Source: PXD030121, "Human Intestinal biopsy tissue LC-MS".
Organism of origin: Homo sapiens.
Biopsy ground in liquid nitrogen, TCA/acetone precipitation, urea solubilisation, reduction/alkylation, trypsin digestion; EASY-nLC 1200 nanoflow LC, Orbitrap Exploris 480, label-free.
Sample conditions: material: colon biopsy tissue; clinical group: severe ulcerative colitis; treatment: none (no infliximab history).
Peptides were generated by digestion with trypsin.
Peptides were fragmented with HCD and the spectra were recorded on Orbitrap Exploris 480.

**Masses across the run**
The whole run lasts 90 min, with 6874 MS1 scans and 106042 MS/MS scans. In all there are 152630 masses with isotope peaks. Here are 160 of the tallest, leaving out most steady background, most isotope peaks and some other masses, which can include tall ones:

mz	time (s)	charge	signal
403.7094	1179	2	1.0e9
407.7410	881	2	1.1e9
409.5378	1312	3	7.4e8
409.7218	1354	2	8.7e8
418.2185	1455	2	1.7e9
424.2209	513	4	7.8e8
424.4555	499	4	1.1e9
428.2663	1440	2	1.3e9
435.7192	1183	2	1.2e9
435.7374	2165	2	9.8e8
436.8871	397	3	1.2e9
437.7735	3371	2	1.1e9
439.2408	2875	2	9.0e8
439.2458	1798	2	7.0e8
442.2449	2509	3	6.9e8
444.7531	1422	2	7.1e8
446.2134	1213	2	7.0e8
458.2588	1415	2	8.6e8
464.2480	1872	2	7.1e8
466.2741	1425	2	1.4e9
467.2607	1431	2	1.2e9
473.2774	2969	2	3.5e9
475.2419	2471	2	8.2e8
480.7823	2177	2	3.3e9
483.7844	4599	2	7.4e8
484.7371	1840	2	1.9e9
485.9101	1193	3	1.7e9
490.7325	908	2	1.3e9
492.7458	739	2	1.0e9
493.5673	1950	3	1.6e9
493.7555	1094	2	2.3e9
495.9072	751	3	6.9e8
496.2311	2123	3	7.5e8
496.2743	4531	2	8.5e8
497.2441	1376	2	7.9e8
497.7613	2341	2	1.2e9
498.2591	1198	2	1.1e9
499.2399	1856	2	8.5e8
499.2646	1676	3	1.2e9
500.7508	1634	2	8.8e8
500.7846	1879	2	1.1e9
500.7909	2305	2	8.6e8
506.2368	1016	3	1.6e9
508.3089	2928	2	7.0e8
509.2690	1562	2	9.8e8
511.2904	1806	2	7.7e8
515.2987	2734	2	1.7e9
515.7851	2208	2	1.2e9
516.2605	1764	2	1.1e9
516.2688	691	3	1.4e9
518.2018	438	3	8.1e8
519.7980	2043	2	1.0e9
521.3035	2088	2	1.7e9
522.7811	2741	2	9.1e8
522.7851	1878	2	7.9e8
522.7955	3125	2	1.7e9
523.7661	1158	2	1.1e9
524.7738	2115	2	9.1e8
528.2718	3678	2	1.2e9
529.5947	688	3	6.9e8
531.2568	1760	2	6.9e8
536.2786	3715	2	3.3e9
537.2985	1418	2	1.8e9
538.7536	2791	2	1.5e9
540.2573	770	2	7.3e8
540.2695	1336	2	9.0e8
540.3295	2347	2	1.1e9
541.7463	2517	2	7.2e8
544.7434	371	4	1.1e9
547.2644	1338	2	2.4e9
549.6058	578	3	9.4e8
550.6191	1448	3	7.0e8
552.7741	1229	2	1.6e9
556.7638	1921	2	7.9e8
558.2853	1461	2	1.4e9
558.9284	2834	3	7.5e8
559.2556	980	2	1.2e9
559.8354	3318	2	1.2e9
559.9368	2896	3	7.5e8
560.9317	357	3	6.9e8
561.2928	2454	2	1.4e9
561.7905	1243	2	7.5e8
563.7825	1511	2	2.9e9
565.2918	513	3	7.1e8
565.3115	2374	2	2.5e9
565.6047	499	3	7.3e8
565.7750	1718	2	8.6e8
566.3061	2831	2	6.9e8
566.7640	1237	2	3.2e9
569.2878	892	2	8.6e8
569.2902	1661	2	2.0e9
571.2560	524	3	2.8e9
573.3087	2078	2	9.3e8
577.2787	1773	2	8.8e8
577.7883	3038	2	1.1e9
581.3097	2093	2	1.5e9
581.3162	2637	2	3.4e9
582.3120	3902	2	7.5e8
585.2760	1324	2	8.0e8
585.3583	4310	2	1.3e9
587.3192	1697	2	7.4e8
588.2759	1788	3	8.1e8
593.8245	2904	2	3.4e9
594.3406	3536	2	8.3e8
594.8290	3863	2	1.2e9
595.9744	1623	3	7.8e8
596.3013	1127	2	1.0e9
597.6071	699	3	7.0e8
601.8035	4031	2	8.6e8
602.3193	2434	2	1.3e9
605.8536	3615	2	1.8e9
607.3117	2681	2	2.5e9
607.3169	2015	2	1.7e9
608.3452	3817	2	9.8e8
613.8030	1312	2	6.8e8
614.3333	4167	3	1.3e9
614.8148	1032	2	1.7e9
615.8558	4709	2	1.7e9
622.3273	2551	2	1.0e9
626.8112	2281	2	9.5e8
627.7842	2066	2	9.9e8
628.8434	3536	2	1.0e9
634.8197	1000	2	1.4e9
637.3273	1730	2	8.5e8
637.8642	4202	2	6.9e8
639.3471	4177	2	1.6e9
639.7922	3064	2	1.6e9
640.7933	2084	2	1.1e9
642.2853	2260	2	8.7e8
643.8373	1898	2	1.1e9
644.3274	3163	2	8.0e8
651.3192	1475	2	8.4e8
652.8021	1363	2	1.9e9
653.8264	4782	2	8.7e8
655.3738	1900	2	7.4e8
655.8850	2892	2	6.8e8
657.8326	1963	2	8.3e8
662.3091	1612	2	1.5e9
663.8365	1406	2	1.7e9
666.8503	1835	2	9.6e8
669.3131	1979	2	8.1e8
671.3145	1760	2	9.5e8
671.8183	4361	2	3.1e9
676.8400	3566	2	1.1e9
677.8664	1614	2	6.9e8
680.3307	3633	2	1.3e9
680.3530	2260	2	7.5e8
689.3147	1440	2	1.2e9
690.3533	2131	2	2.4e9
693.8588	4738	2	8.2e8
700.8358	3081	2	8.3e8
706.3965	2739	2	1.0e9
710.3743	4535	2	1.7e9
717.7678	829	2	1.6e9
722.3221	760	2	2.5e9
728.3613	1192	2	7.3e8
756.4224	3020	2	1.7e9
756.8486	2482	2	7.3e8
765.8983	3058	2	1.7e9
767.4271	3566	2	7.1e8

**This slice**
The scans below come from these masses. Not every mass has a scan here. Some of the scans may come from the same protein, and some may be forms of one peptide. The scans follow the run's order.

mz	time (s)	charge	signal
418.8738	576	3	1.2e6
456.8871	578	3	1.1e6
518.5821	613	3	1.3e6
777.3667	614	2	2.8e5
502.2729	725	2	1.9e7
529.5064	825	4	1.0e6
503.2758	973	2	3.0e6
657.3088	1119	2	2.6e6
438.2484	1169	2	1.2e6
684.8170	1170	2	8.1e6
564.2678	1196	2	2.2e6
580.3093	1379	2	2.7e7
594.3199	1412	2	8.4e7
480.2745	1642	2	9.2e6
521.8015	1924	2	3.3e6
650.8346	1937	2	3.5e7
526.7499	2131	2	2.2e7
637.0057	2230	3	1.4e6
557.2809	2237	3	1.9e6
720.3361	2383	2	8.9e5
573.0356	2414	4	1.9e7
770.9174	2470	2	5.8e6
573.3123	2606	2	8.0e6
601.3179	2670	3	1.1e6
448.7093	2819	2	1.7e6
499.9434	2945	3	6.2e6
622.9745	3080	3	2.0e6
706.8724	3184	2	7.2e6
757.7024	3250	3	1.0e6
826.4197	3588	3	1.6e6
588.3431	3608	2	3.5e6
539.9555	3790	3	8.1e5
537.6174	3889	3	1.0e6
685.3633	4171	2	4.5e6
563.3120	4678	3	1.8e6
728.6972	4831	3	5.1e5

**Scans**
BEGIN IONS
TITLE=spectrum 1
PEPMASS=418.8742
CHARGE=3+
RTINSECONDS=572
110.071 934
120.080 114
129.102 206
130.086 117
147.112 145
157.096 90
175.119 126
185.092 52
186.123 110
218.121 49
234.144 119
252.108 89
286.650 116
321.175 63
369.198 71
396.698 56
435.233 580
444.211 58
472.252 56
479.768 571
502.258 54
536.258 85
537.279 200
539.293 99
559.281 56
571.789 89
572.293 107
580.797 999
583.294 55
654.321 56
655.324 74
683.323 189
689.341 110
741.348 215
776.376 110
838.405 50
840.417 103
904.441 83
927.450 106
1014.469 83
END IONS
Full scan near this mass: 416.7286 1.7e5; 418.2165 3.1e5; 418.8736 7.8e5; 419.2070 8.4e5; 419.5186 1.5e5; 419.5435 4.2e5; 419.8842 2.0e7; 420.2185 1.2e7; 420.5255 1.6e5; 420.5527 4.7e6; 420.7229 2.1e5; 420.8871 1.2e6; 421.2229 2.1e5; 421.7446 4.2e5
Putative peptide: HNVQGFHPYR - secure
Annotation: 110.071 (immonium H) | 120.080 (immonium F) | 175.119 (y1) | 218.121 (y3^2) | 252.108 (b2) | 286.650 (y4^2) | 435.233 (y3) | 444.211 (y7-17^2) | 502.258 (y8^2) | 536.258 (b5) | 559.281 (y9^2) | 572.293 (y4) | 683.323 (b6) | 776.376 (y6) | 904.441 (y7)

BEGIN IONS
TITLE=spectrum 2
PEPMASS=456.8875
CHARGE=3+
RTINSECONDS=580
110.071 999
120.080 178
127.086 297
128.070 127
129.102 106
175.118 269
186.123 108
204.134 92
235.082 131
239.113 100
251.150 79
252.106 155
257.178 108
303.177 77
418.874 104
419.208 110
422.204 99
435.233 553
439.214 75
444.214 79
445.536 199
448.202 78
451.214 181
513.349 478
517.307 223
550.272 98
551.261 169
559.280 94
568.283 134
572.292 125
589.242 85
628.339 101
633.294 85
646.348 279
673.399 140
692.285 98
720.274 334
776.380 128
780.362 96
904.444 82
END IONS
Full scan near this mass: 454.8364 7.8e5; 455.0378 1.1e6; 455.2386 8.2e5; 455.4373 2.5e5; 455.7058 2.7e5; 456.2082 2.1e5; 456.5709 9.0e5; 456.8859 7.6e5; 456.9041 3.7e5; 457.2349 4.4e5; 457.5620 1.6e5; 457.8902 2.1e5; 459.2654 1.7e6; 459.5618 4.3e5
Relative to scan 1, this peptide measures about 114.04 Da heavier. Shared peaks include that scan's y1, y3, y4, y6, y7 and y9^2.
Putative peptide: NHNVQGFHPYR - secure
Annotation: 110.071 (immonium H) | 120.080 (immonium F) | 175.118 (y1) | 235.082 (b2-17) | 252.106 (b2) | 418.874 (y10^3) | 419.208 (y10^3 iso1) | 435.233 (y3) | 444.214 (y7-17^2) | 451.214 (p-17^3) | 559.280 (y9^2) | 572.292 (y4) | 776.380 (y6) | 904.444 (y7)

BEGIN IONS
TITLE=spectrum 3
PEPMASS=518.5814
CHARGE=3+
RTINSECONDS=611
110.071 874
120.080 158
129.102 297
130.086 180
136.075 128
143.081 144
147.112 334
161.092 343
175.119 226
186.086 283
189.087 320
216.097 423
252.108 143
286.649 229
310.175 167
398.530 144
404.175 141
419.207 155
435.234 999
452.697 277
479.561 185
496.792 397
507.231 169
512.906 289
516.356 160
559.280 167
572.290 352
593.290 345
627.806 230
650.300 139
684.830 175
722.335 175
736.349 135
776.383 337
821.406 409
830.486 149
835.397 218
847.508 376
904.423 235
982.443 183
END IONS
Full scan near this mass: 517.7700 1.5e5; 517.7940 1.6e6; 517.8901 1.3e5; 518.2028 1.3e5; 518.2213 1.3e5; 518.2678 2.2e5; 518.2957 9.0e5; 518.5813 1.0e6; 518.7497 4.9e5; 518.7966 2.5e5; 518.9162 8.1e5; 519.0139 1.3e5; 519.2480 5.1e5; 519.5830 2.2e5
Against scan 2, the neutral mass is about 185.08 Da heavier. Recurring here: scan 2's y1, y3, y4, y6 and y9^2.
Putative peptide: GQNHNVQGFHPYR - secure
Annotation: 110.071 (immonium H) | 120.080 (immonium F) | 136.075 (immonium Y) | 175.119 (y1) | 186.086 (b2) | 252.108 (internal NH) | 286.649 (y4^2) | 435.234 (y3) | 512.906 (p-17^3) | 559.280 (y9^2) | 572.290 (y4) | 627.806 (y10^2) | 650.300 (b6) | 684.830 (y11^2) | 776.383 (y6) | 982.443 (b9)

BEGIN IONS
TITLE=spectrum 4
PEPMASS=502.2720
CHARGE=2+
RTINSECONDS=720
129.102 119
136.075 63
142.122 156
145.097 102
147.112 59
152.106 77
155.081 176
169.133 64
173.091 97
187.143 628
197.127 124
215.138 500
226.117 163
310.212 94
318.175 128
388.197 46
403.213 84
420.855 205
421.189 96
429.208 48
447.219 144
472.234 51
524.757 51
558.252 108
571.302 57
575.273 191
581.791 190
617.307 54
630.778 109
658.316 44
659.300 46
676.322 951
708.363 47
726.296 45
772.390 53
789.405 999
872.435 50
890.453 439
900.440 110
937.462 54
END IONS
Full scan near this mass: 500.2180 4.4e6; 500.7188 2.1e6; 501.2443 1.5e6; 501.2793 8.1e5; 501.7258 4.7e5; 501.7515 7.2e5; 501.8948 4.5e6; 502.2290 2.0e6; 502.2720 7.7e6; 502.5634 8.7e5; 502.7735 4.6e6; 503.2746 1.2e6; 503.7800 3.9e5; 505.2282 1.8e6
Putative peptide: LTITQEGNK - secure
Annotation: 129.102 (y1-18) | 147.112 (y1) | 187.143 (a2) | 197.127 (b2-18) | 215.138 (b2) | 310.212 (b3-18) | 318.175 (y3) | 429.208 (y4-18) | 447.219 (y4) | 472.234 (internal ITQE) | 558.252 (y5-17) | 575.273 (y5) | 658.316 (y6-18) | 659.300 (y6-17) | 676.322 (y6) | 789.405 (y7) | 872.435 (y8-18) | 890.453 (y8)

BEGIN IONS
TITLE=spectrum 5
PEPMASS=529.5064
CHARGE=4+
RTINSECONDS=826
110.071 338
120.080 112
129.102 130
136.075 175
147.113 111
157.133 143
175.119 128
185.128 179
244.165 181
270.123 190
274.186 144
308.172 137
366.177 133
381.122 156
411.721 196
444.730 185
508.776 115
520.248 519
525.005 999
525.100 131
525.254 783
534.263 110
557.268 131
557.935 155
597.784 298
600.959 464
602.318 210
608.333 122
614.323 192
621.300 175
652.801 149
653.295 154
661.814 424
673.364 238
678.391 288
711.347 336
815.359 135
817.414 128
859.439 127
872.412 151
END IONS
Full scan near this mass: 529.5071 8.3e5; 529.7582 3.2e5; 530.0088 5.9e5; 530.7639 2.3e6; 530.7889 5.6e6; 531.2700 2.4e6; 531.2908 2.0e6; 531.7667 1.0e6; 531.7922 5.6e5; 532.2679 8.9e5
Putative peptide: QWLEHVQQEDEHQRPR - secure
Annotation: 110.071 (immonium H) | 175.119 (y1) | 366.177 (internal EHV) | 411.721 (y6^2) | 520.248 (y12^3) | 525.005 (p-18^4) | 525.254 (b8^2) | 557.268 (b4) | 597.784 (y9^2) | 600.959 (y14^3) | 652.801 (y10-18^2) | 653.295 (y10-17^2) | 661.814 (y10^2) | 711.347 (y11^2)

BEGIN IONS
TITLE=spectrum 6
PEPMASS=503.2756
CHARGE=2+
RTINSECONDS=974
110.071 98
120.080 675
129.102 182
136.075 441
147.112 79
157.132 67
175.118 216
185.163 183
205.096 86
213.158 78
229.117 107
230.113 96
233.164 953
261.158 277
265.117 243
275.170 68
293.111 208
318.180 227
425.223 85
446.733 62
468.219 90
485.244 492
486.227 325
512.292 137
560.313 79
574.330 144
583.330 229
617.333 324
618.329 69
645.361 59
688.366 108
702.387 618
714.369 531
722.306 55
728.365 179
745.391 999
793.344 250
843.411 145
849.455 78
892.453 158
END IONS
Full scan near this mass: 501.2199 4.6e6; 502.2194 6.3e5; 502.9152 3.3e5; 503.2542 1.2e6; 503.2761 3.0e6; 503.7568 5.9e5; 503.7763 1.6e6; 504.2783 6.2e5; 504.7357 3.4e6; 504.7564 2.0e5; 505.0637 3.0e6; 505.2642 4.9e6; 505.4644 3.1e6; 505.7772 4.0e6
Putative peptide: LFGAGGGK(carb)AGK - probable
Annotation: 120.080 (immonium F) | 129.102 (y1-18) | 147.112 (y1) | 205.096 (internal FG) | 233.164 (a2) | 261.158 (b2) | 275.170 (y3) | 318.180 (b3) | 446.733 (y10^2) | 485.244 (b6-18) | 560.313 (y6) | 617.333 (y7) | 688.366 (y8) | 728.365 (y9-17) | 745.391 (y9) | 892.453 (y10)

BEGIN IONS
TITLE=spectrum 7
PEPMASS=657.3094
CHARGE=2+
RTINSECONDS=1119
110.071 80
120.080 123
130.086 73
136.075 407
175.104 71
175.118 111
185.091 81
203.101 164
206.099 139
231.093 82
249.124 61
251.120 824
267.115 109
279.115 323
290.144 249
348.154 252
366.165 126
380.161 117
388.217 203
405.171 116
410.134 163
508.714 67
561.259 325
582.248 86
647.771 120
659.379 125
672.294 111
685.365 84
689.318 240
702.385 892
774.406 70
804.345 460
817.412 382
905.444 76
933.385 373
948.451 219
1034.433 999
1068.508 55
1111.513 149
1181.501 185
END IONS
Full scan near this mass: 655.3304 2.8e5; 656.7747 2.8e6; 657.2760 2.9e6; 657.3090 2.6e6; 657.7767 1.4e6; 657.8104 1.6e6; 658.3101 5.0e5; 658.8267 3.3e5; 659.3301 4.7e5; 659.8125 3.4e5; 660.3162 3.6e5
Putative peptide: TTYMDPTGK(carb)TR - probable
Annotation: 136.075 (immonium Y) | 175.104 (a2) | 175.118 (y1) | 185.091 (b2-18) | 203.101 (b2) | 348.154 (b3-18) | 366.165 (b3) | 410.134 (internal YMD) | 685.365 (y6-17) | 702.385 (y6) | 817.412 (y7) | 948.451 (y8) | 1111.513 (y9)

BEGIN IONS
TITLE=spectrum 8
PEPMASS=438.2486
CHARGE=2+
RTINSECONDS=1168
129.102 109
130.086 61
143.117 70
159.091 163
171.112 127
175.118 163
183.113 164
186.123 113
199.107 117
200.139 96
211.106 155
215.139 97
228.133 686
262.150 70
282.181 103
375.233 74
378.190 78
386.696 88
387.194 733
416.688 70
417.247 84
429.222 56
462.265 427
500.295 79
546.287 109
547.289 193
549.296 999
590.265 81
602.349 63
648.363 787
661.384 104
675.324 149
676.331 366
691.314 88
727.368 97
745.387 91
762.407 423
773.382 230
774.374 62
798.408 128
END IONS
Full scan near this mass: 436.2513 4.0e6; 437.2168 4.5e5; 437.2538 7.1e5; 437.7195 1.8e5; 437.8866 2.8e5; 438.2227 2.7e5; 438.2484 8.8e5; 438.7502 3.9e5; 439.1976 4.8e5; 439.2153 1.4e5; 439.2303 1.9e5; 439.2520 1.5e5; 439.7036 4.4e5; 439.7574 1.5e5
Putative peptide: LNVSSISR - secure
Annotation: 175.118 (y1) | 200.139 (a2) | 211.106 (b2-17) | 228.133 (b2) | 262.150 (y2) | 375.233 (y3) | 462.265 (y4) | 549.296 (y5) | 648.363 (y6) | 745.387 (y7-17) | 762.407 (y7)

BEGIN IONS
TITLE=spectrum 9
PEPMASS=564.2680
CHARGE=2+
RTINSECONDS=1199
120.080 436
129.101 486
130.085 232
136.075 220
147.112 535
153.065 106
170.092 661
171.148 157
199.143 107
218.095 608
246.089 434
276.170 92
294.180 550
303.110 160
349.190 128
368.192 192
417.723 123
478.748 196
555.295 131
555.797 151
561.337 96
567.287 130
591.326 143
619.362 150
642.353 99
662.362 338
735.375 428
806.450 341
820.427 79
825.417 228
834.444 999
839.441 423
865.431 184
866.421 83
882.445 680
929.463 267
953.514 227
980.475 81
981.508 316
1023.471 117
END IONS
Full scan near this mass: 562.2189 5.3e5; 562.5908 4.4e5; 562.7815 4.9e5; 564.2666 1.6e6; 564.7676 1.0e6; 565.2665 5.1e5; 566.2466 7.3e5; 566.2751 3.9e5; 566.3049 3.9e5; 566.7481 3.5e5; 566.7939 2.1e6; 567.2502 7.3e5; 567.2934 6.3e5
Putative peptide: NMGYAAK(carb)AMK - probable
Annotation: 129.101 (y1-18) | 130.085 (y1-17) | 136.075 (immonium Y) | 147.112 (y1) | 218.095 (a2) | 246.089 (b2) | 303.110 (b3) | 349.190 (y3) | 591.326 (y5) | 662.362 (y6) | 825.417 (y7) | 882.445 (y8)

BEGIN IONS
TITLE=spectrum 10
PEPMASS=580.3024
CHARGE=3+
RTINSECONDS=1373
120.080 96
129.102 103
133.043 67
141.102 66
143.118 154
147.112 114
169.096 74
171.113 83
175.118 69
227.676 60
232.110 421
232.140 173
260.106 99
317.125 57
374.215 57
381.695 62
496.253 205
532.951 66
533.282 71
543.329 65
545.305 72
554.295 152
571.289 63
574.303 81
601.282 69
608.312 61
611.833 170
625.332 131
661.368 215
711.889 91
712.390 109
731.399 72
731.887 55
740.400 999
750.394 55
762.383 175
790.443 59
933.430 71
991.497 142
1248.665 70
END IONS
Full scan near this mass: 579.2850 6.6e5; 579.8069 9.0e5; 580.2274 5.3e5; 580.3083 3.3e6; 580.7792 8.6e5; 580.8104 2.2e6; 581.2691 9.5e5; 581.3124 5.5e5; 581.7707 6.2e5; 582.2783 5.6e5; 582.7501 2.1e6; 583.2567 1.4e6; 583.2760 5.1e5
Putative peptide: C(cam)VGTVLASRPHTLDGR - probable
Annotation: 133.043 (a1) | 175.118 (y1) | 232.110 (a2) | 232.140 (y2) | 260.106 (b2) | 317.125 (b3) | 574.303 (p-18^3) | 611.833 (y11^2) | 661.368 (y12^2) | 711.889 (y13^2) | 712.390 (y13^2 iso1) | 731.399 (y14-18^2) | 731.887 (y14-17^2) | 740.400 (y14^2)

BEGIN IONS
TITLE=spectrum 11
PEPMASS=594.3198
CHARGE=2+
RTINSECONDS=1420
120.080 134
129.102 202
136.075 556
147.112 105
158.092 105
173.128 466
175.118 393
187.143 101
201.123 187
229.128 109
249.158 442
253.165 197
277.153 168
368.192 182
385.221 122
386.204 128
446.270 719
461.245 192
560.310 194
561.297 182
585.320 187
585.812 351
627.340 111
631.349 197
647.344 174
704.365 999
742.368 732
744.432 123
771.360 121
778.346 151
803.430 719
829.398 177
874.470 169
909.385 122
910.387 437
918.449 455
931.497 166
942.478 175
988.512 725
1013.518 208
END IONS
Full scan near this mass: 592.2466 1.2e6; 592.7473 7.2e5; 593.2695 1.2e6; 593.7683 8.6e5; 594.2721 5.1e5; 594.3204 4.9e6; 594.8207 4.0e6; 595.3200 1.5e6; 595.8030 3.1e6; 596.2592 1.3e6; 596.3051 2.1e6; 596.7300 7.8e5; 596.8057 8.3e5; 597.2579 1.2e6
Putative peptide: VSAGEIAVTGAGR - probable
Annotation: 158.092 (y1-17) | 175.118 (y1) | 461.245 (y5) | 560.310 (y6) | 585.320 (p-18^2) | 585.812 (p-17^2) | 631.349 (y7) | 744.432 (y8) | 1013.518 (b12)

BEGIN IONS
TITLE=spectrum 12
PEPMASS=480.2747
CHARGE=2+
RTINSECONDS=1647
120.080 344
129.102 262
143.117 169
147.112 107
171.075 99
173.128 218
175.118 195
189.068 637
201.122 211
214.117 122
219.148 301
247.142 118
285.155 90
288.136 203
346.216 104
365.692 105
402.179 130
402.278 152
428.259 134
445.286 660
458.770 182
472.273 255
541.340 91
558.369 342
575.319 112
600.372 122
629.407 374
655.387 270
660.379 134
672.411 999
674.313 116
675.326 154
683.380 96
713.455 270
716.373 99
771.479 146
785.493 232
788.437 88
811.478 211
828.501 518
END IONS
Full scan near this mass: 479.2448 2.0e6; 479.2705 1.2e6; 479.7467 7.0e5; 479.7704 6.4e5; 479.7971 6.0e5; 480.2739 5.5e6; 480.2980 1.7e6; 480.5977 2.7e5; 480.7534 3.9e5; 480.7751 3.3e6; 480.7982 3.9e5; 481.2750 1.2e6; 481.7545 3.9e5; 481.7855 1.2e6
Putative peptide: MGVNIVK(carb)R - probable
Annotation: 175.118 (y1) | 189.068 (b2) | 214.117 (internal VN) | 288.136 (b3) | 346.216 (y2) | 402.179 (b4) | 428.259 (y3-17) | 445.286 (y3) | 541.340 (y4-17) | 558.369 (y4) | 655.387 (y5-17) | 672.411 (y5) | 771.479 (y6) | 811.478 (y7-17) | 828.501 (y7)

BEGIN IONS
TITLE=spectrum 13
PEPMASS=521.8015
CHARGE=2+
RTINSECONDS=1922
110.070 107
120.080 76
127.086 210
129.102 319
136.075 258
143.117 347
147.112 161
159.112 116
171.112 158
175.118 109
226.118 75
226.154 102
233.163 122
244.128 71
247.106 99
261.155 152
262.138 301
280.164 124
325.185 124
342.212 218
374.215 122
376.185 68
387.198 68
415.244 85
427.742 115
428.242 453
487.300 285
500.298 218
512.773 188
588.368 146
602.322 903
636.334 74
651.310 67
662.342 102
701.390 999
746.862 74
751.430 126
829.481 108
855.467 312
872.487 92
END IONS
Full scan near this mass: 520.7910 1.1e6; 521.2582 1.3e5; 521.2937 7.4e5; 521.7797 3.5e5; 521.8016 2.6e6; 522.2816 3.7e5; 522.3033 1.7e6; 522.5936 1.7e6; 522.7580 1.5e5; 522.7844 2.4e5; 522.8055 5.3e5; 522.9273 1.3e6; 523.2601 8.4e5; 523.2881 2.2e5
Putative peptide: GLK(carb)VDLAQR - probable
Annotation: 143.117 (a2) | 171.112 (b2) | 175.118 (y1) | 325.185 (b3-17) | 342.212 (b3) | 374.215 (y3) | 427.742 (y7-18^2) | 487.300 (y4) | 602.322 (y5) | 701.390 (y6) | 855.467 (y7-17) | 872.487 (y7)

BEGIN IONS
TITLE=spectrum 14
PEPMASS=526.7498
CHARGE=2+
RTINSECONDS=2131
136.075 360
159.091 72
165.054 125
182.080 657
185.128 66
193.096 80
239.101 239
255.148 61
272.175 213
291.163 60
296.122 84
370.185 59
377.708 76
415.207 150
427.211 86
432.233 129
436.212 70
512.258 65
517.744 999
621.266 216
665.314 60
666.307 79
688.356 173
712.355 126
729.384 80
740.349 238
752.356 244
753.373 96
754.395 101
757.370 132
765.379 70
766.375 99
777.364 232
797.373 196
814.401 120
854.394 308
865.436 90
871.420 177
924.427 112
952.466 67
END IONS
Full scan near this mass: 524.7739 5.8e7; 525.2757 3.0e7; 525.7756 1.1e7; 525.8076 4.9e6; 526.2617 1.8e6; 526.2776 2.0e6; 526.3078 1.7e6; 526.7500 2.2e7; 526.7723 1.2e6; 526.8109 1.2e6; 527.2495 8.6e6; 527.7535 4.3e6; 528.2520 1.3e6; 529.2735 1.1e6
Putative peptide: QFRPPMGGY - secure
Annotation: 136.075 (immonium Y) | 182.080 (y1) | 239.101 (y2) | 296.122 (y3) | 370.185 (b6-18^2) | 415.207 (b3-17) | 427.211 (b8-18^2) | 432.233 (b3) | 436.212 (b8^2) | 512.258 (b4-17) | 517.744 (p-18^2) | 621.266 (y6) | 729.384 (a6) | 740.349 (b6-17) | 757.370 (b6) | 777.364 (y7) | 797.373 (b7-17) | 814.401 (b7) | 854.394 (b8-17) | 871.420 (b8) | 924.427 (y8)

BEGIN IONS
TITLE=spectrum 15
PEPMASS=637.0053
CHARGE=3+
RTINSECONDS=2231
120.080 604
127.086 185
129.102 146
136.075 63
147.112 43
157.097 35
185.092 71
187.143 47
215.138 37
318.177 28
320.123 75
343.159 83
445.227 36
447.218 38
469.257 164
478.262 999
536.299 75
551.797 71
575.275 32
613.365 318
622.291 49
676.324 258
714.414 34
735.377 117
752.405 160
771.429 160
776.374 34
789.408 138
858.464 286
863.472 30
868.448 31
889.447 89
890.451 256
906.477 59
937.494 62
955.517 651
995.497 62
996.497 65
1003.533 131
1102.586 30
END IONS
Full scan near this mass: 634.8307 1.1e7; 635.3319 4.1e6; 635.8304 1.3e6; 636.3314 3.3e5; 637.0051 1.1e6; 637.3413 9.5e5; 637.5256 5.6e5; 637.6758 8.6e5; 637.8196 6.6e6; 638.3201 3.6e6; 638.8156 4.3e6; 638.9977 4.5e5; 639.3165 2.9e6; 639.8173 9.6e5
Compared with scan 4, this peptide measures about 905.46 Da heavier. The peaks in common include scan 4's y1, y3, y4, y5, y6, y7 and y8.
Putative peptide: LAAHDNLK(carb)LTITQEGNK - probable
Annotation: 129.102 (y1-18) | 147.112 (y1) | 318.177 (y3) | 343.159 (internal DNL) | 445.227 (b8-17^2) | 447.218 (y4) | 551.797 (b10-18^2) | 575.275 (y5) | 622.291 (b6) | 676.324 (y6) | 735.377 (b7) | 789.408 (y7) | 889.447 (b8-17) | 890.451 (y8) | 906.477 (b8) | 1003.533 (y9) | 1102.586 (b10-18)

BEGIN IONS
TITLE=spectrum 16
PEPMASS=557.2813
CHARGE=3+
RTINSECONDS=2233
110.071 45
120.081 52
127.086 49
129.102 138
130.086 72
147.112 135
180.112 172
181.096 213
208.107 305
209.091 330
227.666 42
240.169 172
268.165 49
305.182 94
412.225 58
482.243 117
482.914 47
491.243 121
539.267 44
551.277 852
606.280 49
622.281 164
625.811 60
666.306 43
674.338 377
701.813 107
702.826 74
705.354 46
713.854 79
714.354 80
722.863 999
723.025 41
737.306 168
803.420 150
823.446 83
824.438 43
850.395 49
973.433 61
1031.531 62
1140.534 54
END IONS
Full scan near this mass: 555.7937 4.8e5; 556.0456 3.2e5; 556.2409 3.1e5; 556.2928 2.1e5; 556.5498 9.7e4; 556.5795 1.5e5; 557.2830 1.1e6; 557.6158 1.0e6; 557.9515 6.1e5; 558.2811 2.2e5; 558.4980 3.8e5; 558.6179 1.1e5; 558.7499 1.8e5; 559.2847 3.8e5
Putative peptide: QPPPRPFLDMGEGTK - secure
Annotation: 120.081 (immonium F) | 129.102 (y1-18) | 130.086 (y1-17) | 147.112 (y1) | 208.107 (b2-18) | 209.091 (b2-17) | 305.182 (y3) | 482.243 (y13^3) | 491.243 (y5) | 551.277 (p-18^3) | 622.281 (y6) | 625.811 (y11^2) | 674.338 (y12^2) | 713.854 (y13-18^2) | 714.354 (y13-17^2) | 722.863 (y13^2) | 737.306 (y7) | 803.420 (b7-17) | 850.395 (y8) | 1031.531 (b9-17)

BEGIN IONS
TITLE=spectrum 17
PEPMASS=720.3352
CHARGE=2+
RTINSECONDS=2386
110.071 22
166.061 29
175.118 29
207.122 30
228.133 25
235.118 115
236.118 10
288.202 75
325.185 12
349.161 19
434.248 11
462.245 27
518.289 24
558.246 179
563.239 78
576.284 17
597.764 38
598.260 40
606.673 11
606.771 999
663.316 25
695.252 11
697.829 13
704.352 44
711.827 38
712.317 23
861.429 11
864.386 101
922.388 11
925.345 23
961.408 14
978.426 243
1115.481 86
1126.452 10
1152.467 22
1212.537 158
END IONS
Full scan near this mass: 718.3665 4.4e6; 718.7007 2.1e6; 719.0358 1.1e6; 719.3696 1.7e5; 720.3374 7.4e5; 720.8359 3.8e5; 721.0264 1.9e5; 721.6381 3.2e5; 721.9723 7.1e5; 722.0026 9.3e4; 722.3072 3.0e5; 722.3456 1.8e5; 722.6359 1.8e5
Putative peptide: GGIPHNC(cam)GETELR - secure
Annotation: 110.071 (immonium H) | 175.118 (y1) | 207.122 (internal PH-28) | 228.133 (b3) | 235.118 (internal PH) | 288.202 (y2) | 325.185 (b4) | 349.161 (internal PHN) | 434.248 (a5) | 462.245 (b5) | 518.289 (y4) | 558.246 (y9^2) | 576.284 (b6) | 597.764 (y10-18^2) | 598.260 (y10-17^2) | 606.771 (y10^2) | 663.316 (y11^2) | 695.252 (internal PHNC(cam)GE) | 704.352 (y6) | 711.827 (p-17^2) | 864.386 (y7) | 922.388 (b9) | 961.408 (y8-17) | 978.426 (y8) | 1115.481 (y9) | 1152.467 (b11) | 1212.537 (y10)

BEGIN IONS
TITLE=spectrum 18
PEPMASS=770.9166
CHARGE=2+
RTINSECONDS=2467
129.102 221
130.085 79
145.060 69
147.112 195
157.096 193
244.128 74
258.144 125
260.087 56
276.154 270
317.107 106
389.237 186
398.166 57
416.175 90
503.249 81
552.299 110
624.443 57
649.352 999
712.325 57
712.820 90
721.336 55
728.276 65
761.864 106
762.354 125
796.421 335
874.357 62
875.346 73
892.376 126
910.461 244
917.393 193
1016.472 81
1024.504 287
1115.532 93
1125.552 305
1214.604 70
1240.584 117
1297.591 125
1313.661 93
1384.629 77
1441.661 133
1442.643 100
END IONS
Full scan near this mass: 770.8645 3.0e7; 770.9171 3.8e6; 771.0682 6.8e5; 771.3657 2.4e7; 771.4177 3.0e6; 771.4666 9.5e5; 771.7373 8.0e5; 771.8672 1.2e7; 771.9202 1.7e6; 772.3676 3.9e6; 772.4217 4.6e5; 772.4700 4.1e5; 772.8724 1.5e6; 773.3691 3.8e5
Putative peptide: KVVVVVPNEEDWK - probable
Annotation: 129.102 (y1-18) | 130.085 (y1-17) | 147.112 (y1) | 624.443 (b6) | 917.393 (y7) | 1016.472 (y8) | 1115.532 (y9) | 1214.604 (y10) | 1313.661 (y11)
Probably co-isolated: VGSGDTNNFPYLEK (2+, m/z 770.86): 157.096 (b2) | 244.128 (b3) | 276.154 (y2) | 389.237 (y3) | 416.175 (b5) | 552.299 (y4) | 649.352 (y5) | 796.421 (y6) | 892.376 (b9) | 910.461 (y7) | 1024.504 (y8) | 1125.552 (y9) | 1240.584 (y10) | 1384.629 (y12) | 1441.661 (y13)

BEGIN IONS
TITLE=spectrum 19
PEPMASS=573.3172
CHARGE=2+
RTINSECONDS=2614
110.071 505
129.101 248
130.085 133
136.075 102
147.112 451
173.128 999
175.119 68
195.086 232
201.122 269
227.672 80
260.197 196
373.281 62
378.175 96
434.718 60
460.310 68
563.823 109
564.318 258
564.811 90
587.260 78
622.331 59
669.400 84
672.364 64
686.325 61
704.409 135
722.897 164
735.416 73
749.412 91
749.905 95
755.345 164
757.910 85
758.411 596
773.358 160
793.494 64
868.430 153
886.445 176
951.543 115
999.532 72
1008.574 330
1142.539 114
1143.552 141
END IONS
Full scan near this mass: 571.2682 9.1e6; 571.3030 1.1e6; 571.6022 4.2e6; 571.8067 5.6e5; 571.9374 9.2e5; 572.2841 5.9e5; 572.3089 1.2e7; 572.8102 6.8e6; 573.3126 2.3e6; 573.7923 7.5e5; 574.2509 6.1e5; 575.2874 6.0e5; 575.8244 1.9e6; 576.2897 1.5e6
Putative peptide: HGSASFVSLLK - secure
Annotation: 110.071 (immonium H) | 129.101 (y1-18) | 130.085 (y1-17) | 147.112 (y1) | 173.128 (internal SL-28) | 195.086 (b2) | 201.122 (internal SL) | 260.197 (y2) | 373.281 (y3) | 378.175 (b8-18^2) | 434.718 (b9-18^2) | 460.310 (y4) | 564.318 (p-18^2) | 564.811 (p-17^2) | 587.260 (b6) | 686.325 (b7) | 755.345 (b8-18) | 773.358 (b8) | 793.494 (y7) | 868.430 (b9-18) | 886.445 (b9) | 951.543 (y9) | 999.532 (b10) | 1008.574 (y10)

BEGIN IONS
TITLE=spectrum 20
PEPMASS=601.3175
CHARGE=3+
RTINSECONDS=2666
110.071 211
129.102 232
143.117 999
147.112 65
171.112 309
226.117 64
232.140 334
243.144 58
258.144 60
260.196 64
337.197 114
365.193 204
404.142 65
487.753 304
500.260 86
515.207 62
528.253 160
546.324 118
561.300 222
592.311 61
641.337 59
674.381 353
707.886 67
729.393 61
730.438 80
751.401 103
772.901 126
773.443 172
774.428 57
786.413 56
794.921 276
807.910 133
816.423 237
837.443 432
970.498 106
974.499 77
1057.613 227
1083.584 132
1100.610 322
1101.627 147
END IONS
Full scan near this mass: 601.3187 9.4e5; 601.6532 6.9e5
Putative peptide: GLSSDNKPMVNLDK(carb)LK - probable
Annotation: 129.102 (y1-18) | 143.117 (a2) | 147.112 (y1) | 171.112 (b2) | 258.144 (b3) | 260.196 (y2) | 404.142 (internal SSDN) | 546.324 (y4) | 729.393 (y12^2) | 772.901 (y13^2) | 773.443 (y6) | 807.910 (y14-17^2) | 816.423 (y14^2) | 1083.584 (y9-17) | 1100.610 (y9)

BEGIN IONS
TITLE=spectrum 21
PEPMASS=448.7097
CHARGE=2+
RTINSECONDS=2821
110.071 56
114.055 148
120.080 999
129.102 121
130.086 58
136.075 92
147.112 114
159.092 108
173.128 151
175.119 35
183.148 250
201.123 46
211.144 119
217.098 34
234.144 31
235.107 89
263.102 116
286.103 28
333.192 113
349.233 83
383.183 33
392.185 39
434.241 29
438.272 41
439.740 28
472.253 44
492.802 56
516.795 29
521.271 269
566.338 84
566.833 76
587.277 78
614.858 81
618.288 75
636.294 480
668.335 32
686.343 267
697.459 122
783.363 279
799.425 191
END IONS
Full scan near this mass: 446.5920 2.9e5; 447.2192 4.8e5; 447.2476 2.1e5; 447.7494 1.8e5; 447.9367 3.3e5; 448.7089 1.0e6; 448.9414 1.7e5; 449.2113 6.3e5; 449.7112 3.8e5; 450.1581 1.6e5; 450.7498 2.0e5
Putative peptide: (ac)-AFDSTWK - secure
Annotation: 114.055 (b1) | 120.080 (immonium F) | 129.102 (y1-18) | 130.086 (y1-17) | 147.112 (y1) | 159.092 (immonium W) | 235.107 (internal FD-28) | 263.102 (internal FD) | 333.192 (y2) | 383.183 (y6-18^2) | 392.185 (y6^2) | 434.241 (y3) | 521.271 (y4) | 618.288 (y5-18) | 636.294 (y5) | 783.363 (y6)

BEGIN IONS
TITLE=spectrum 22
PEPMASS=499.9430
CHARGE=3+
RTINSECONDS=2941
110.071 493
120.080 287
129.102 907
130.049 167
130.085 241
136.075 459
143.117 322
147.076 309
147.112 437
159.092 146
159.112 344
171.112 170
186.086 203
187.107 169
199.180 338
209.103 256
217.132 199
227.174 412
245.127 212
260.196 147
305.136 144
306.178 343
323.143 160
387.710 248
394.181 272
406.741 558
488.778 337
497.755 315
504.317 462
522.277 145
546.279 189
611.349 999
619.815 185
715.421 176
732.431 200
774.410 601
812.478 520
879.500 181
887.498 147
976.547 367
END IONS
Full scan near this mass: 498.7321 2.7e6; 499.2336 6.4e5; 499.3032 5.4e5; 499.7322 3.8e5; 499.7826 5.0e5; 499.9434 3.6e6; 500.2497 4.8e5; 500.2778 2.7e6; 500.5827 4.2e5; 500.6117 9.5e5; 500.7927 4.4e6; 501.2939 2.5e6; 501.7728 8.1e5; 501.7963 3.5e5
Putative peptide: HANAKPFEVPFLK - secure
Annotation: 110.071 (immonium H) | 120.080 (immonium F) | 129.102 (y1-18) | 130.085 (y1-17) | 147.112 (y1) | 209.103 (b2) | 260.196 (y2) | 305.136 (b3-18) | 323.143 (b3) | 394.181 (b4) | 488.778 (y8^2) | 497.755 (b9^2) | 504.317 (y4) | 522.277 (b5) | 546.279 (b10^2) | 619.815 (b11^2) | 732.431 (y6) | 879.500 (y7) | 976.547 (y8)

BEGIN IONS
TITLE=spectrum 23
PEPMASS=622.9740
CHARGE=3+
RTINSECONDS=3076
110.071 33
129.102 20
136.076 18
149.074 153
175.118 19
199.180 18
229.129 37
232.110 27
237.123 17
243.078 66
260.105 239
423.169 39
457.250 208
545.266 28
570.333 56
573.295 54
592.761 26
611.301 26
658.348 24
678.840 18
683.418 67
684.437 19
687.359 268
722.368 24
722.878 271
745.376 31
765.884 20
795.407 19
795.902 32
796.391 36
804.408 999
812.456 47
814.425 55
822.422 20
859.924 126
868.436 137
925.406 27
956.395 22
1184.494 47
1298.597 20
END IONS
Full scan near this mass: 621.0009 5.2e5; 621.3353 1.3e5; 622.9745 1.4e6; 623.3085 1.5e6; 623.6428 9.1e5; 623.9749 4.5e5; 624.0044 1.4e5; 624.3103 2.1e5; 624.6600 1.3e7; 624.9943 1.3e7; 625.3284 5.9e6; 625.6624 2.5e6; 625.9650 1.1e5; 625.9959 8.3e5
Putative peptide: TLQNILEVEKEMYGAE - favoured
Annotation: 136.076 (immonium Y) | 570.333 (b5) | 592.761 (y10^2) | 683.418 (b6) | 796.391 (b13^2) | 812.456 (b7) | 956.395 (y8) | 1184.494 (y10)

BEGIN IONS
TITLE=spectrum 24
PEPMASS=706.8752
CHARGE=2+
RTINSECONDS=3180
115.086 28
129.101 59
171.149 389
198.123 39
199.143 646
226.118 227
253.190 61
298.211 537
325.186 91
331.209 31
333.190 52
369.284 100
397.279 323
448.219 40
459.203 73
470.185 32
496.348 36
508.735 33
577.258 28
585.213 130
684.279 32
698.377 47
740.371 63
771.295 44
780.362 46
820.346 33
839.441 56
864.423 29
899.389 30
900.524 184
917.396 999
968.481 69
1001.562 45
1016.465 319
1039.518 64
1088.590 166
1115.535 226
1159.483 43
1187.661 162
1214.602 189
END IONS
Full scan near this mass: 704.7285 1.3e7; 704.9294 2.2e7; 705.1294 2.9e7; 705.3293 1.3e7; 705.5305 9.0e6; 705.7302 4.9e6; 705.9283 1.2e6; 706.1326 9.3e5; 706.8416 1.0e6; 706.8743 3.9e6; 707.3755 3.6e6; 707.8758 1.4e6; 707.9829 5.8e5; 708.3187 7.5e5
Relative to scan 18, this peptide measures about 128.08 Da lighter. Shared peaks include that scan's y7, y8, y9 and y10.
Putative peptide: VVVVVPNEEDWK - secure
Annotation: 129.101 (y1-18) | 171.149 (a2) | 199.143 (b2) | 298.211 (b3) | 333.190 (y2) | 369.284 (a4) | 397.279 (b4) | 448.219 (y3) | 459.203 (y7^2) | 470.185 (internal PNEE) | 496.348 (b5) | 508.735 (y8^2) | 577.258 (y4) | 585.213 (internal PNEED) | 771.295 (internal PNEEDW) | 820.346 (y6) | 899.389 (y7-18) | 917.396 (y7) | 1016.465 (y8) | 1115.535 (y9) | 1214.602 (y10)
Probably co-isolated: ASNTAEVFFDGVR (2+, m/z 706.84): 331.209 (y3) | 740.371 (y6) | 839.441 (y7) | 968.481 (y8) | 1039.518 (y9)

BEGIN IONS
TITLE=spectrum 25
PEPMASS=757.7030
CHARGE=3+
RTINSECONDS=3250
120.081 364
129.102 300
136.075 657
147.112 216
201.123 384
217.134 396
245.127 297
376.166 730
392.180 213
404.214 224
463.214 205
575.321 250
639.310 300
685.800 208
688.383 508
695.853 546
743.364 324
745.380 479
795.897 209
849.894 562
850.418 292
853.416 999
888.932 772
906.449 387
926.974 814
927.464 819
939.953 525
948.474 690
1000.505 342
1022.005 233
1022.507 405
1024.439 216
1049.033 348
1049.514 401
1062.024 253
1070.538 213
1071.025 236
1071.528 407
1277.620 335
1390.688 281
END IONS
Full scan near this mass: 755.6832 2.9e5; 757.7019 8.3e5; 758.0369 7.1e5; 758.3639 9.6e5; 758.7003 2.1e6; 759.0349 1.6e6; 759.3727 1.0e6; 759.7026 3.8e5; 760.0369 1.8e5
Putative peptide: MPFPVNHGASSEDTLLK(carb)DAAK - outside chance
Annotation: 120.081 (immonium F) | 129.102 (y1-18) | 147.112 (y1) | 201.123 (y2-17) | 376.166 (b3) | 404.214 (y4) | 575.321 (y5) | 850.418 (y16^2) | 939.953 (y18-17^2) | 948.474 (y18^2) | 1022.005 (y19^2) | 1022.507 (y19^2 iso1) | 1062.024 (y20-17^2) | 1070.538 (y20^2)

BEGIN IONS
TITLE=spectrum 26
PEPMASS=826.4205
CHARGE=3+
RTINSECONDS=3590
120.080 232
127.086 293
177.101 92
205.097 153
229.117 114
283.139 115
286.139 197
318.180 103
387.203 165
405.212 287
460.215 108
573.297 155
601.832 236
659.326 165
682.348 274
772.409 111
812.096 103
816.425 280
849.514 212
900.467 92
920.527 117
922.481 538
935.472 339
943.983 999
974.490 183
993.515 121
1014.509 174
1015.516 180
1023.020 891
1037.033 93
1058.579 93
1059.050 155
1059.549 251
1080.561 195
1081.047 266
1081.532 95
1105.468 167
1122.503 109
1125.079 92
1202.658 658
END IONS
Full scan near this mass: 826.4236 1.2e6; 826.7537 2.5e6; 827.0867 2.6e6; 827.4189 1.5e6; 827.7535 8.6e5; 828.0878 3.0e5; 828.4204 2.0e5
Putative peptide: LDGFPPGRPSPDNLNQIC(cam)LPNR - favoured
Annotation: 120.080 (immonium F) | 229.117 (b2) | 286.139 (b3) | 387.203 (internal IC(cam)L) | 659.326 (y5) | 772.409 (y6) | 900.467 (y7) | 974.490 (y17^2) | 1014.509 (y8) | 1015.516 (y8 iso1) | 1023.020 (y18^2)

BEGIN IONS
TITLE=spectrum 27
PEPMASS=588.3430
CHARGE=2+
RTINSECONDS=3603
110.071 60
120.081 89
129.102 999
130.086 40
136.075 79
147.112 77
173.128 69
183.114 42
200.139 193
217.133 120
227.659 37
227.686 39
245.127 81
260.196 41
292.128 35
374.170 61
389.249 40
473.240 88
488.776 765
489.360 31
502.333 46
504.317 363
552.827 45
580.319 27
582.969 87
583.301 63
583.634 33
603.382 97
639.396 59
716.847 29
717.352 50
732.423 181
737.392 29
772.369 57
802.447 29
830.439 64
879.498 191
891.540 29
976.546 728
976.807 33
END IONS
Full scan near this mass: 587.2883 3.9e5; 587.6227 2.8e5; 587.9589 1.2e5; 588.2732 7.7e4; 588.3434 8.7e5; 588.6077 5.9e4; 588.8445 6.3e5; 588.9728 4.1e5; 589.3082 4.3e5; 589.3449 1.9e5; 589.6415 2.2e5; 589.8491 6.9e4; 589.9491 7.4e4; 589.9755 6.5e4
Relative to scan 22, the neutral mass is about 322.14 Da lighter. Shared peaks include that scan's y1, y2, y4, y6, y7, y8 and y8^2. Moved by the same mass: scan 22's b5 to 200.139 (b2 here).
Putative peptide: AKPFEVPFLK - secure
Annotation: 120.081 (immonium F) | 129.102 (y1-18) | 130.086 (y1-17) | 147.112 (y1) | 183.114 (b2-17) | 200.139 (b2) | 217.133 (internal PF-28) | 245.127 (internal PF) | 260.196 (y2) | 374.170 (internal PFE) | 473.240 (internal PFEV) | 488.776 (y8^2) | 504.317 (y4) | 552.827 (y9^2) | 603.382 (y5) | 732.423 (y6) | 879.498 (y7) | 976.546 (y8)

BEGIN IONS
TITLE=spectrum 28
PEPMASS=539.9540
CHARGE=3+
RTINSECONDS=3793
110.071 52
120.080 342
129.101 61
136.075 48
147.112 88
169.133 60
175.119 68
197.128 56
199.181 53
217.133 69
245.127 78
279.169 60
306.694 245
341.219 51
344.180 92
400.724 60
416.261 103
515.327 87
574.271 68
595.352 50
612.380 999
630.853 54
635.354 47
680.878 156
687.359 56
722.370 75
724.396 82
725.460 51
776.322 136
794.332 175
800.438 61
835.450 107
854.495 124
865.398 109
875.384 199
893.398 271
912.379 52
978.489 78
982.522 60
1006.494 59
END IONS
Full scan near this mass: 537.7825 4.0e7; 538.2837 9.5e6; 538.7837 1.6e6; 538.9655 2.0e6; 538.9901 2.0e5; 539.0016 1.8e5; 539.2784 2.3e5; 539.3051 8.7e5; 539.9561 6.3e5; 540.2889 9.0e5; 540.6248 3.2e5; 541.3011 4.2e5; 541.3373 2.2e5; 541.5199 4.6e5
Putative peptide: EQTADGVAVIPVLQR + a sodium ion in place of a proton (+21.982 Da) (site open) - probable
Annotation: 169.133 (internal PV-28) | 175.119 (y1) | 197.128 (internal PV) | 306.694 (y5^2) | 341.219 (internal VLQ) | 416.261 (y3) | 515.327 (y4) | 595.352 (y5-17) | 612.380 (y5) | 680.878 (y13^2) | 725.460 (y6) | 776.322 (b8-18) | 794.332 (b8) | 865.398 (a9) | 875.384 (b9-18) | 893.398 (b9)

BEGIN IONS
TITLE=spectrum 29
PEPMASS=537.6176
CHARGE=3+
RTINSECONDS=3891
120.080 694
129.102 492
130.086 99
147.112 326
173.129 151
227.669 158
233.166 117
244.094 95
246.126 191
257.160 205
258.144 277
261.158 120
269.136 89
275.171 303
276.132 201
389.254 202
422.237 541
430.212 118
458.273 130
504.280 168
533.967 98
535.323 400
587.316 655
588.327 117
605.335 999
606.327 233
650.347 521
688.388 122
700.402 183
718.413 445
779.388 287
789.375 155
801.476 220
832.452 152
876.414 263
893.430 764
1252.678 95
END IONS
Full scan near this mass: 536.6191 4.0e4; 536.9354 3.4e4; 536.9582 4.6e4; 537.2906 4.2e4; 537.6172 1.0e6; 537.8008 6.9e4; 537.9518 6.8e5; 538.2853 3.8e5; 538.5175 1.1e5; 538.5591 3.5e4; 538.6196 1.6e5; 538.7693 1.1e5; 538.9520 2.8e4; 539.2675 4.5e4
Putative peptide: KLFDTLNEDLFQK - secure
Annotation: 120.080 (immonium F) | 129.102 (y1-18) | 130.086 (y1-17) | 147.112 (y1) | 233.166 (internal LF-28) | 244.094 (internal NE) | 257.160 (y2-18) | 258.144 (y2-17) | 261.158 (internal LF) | 275.171 (y2) | 276.132 (internal FQ) | 389.254 (b3) | 422.237 (y3) | 504.280 (b4) | 535.323 (y4) | 587.316 (b5-18) | 605.335 (b5) | 650.347 (y5) | 700.402 (b6-18) | 718.413 (b6) | 779.388 (y6) | 832.452 (b7) | 876.414 (y7-17) | 893.430 (y7)

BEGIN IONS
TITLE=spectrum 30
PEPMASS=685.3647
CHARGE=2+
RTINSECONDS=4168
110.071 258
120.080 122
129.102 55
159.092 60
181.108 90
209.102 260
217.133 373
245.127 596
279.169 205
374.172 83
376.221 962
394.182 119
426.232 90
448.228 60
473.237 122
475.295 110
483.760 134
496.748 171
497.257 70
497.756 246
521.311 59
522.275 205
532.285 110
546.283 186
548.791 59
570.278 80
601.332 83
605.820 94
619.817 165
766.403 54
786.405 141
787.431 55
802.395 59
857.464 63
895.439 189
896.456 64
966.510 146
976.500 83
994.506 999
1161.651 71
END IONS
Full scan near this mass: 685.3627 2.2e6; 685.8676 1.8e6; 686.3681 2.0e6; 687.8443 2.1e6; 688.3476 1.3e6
Relative to scan 22, this peptide measures about 128.09 Da lighter. The peaks in common include scan 22's b2, b4, b5, b9^2, b10^2 and b11^2. Shifted by that mass: that scan's y4 to 376.221 (y3 here).
Putative peptide: HANAKPFEVPFL - secure
Annotation: 110.071 (immonium H) | 120.080 (immonium F) | 181.108 (a2) | 209.102 (b2) | 217.133 (internal PF-28) | 245.127 (internal PF) | 279.169 (y2) | 374.172 (internal PFE) | 376.221 (y3) | 394.182 (b4) | 448.228 (b8^2) | 473.237 (internal PFEV) | 475.295 (y4) | 497.756 (b9^2) | 522.275 (b5) | 546.283 (b10^2) | 619.817 (b11^2) | 766.403 (b7) | 895.439 (b8) | 966.510 (a9) | 976.500 (b9-18) | 994.506 (b9)

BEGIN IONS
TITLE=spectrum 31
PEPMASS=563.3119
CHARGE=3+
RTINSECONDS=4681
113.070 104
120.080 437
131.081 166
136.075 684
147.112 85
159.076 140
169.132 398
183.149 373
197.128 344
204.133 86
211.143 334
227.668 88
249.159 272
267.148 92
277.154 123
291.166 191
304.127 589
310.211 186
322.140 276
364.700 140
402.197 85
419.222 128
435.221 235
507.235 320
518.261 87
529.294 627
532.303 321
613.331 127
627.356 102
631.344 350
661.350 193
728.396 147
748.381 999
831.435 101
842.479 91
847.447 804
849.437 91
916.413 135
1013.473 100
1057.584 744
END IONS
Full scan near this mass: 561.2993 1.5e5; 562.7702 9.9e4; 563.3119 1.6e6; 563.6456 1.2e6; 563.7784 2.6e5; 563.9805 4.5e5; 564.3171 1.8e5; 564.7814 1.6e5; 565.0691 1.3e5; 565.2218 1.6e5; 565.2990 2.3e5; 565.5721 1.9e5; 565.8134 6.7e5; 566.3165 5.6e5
Putative peptide: GTYIPVPIVSELQSGK - secure
Annotation: 131.081 (a2) | 136.075 (immonium Y) | 147.112 (y1) | 159.076 (b2) | 169.132 (internal PV-28) | 183.149 (internal IP-28) | 197.128 (internal PV) | 204.133 (y2) | 211.143 (internal IP) | 249.159 (internal YI-28) | 277.154 (internal YI) | 291.166 (y3) | 304.127 (b3-18) | 310.211 (internal IPV) | 322.140 (b3) | 402.197 (y4-17) | 419.222 (y4) | 435.221 (b4) | 529.294 (y10^2) | 532.303 (y5) | 613.331 (b6-18) | 627.356 (y12^2) | 631.344 (b6) | 661.350 (y6) | 728.396 (b7) | 748.381 (y7) | 847.447 (y8) | 1057.584 (y10)

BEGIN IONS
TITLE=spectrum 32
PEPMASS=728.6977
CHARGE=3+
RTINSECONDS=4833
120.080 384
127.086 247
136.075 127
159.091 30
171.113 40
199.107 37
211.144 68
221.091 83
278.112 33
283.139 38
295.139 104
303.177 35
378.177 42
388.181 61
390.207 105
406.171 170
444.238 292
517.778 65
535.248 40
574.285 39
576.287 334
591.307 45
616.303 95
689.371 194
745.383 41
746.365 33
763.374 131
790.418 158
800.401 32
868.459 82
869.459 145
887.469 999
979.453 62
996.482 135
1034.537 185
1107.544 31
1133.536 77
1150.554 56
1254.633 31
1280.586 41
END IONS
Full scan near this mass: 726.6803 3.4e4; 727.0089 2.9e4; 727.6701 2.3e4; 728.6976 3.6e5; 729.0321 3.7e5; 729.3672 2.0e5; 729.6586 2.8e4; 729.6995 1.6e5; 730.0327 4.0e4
Putative peptide: YGGQPLFSEK(carb)FPTLWSGAR - probable
Annotation: 120.080 (immonium F) | 136.075 (immonium Y) | 159.091 (immonium W) | 171.113 (internal PT-28) | 199.107 (internal PT) | 211.144 (internal PL) | 221.091 (b2) | 278.112 (b3) | 283.139 (internal GQP) | 303.177 (y3) | 378.177 (a4) | 388.181 (internal SEK(carb)) | 390.207 (y4) | 406.171 (b4) | 444.238 (y8^2) | 535.248 (internal FSEK(carb)) | 574.285 (internal PLFSE) | 576.287 (y5) | 616.303 (b6) | 689.371 (y6) | 745.383 (internal PLFSEK(carb)) | 763.374 (b7) | 790.418 (y7) | 869.459 (y8-18) | 887.469 (y8) | 979.453 (b9) | 996.482 (b18-18^2) | 1034.537 (y9) | 1150.554 (b10) | 1280.586 (b11-17)

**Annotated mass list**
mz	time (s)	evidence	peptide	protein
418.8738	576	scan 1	HNVQGFHPYR	DAZAP1
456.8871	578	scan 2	NHNVQGFHPYR	DAZAP1
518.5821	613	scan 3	GQNHNVQGFHPYR	DAZAP1
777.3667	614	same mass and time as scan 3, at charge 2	GQNHNVQGFHPYR	DAZAP1
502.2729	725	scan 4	LTITQEGNK	FABP2
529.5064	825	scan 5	QWLEHVQQEDEHQRPR	ITSN1
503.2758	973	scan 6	LFGAGGGK(carb)AGK	CHMP4B
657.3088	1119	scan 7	TTYMDPTGK(carb)TR	NUDT5
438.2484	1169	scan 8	LNVSSISR	SARNP
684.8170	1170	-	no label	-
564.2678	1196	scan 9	NMGYAAK(carb)AMK	CHMP4B
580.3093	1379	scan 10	C(cam)VGTVLASRPHTLDGR	DAZAP1
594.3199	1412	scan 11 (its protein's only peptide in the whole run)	VSAGEIAVTGAGR	PARP9 (rests on one peptide)
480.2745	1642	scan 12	MGVNIVK(carb)R	FABP2
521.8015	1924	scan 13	GLK(carb)VDLAQR	HNRNPUL2
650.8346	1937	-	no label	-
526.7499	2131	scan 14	QFRPPMGGY	NUDT5
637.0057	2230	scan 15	LAAHDNLK(carb)LTITQEGNK	FABP2
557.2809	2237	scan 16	QPPPRPFLDMGEGTK	CD79A
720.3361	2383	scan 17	GGIPHNC(cam)GETELR	DAZAP1
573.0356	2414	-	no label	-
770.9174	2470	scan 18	KVVVVVPNEEDWK	HNRNPUL2
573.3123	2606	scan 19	HGSASFVSLLK	CDKN2AIP
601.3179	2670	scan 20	GLSSDNKPMVNLDK(carb)LK	SARNP
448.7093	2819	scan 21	(ac)-AFDSTWK	FABP2
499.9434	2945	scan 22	HANAKPFEVPFLK	NUDT5
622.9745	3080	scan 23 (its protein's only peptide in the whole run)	TLQNILEVEKEMYGAE (uncertain)	GLTP, if the peptide is right (rests on one peptide)
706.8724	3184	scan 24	VVVVVPNEEDWK	HNRNPUL2
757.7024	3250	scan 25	MPFPVNHGASSEDTLLK(carb)DAAK (only a guess)	UCHL1, if the peptide is right
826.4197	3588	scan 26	LDGFPPGRPSPDNLNQIC(cam)LPNR (uncertain)	ECM1, if the peptide is right
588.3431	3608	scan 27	AKPFEVPFLK	NUDT5
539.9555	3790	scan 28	EQTADGVAVIPVLQR + a sodium ion in place of a proton (+21.982 Da) (site open)	NUDT5
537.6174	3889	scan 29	KLFDTLNEDLFQK	HSPA13
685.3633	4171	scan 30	HANAKPFEVPFL	NUDT5
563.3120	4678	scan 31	GTYIPVPIVSELQSGK	F13A1
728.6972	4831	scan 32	YGGQPLFSEK(carb)FPTLWSGAR	HNRNPUL2

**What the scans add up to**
- Scans 1, 2, 3, 10 and 17: 5 peptides of DAZ-associated protein 1 (DAZAP1, Q96EP5). These scans cover residues 63-78, 118-130 and 394-406 of its 407 residues.
- Scans 4, 12, 15 and 21: 4 peptides of Fatty acid-binding protein, intestinal (FABP2, P12104). These scans cover residues 2-8, 22-29 and 31-47 of its 132 residues.
- Scans 6 and 9: 2 peptides of Charged multivesicular body protein 4b (CHMP4B, Q9H444). These scans cover residues 7-17 and 108-117 of its 224 residues.
- Scans 7, 14, 22, 27, 28 and 30: 6 peptides of ADP-sugar pyrophosphatase (NUDT5, Q9UKK9). These scans cover residues 34-44, 56-70, 82-90 and 206-218 of its 219 residues.
- Scans 8 and 20: 2 peptides of SAP domain-containing ribonucleoprotein (SARNP, P82979). These scans cover residues 136-151 and 159-166 of its 210 residues.
- Scans 13, 18, 24 and 32: 4 peptides of Heterogeneous nuclear ribonucleoprotein U-like protein 2 (HNRNPUL2, Q1KMD3). These scans cover residues 24-32, 264-282 and 558-570 of its 747 residues.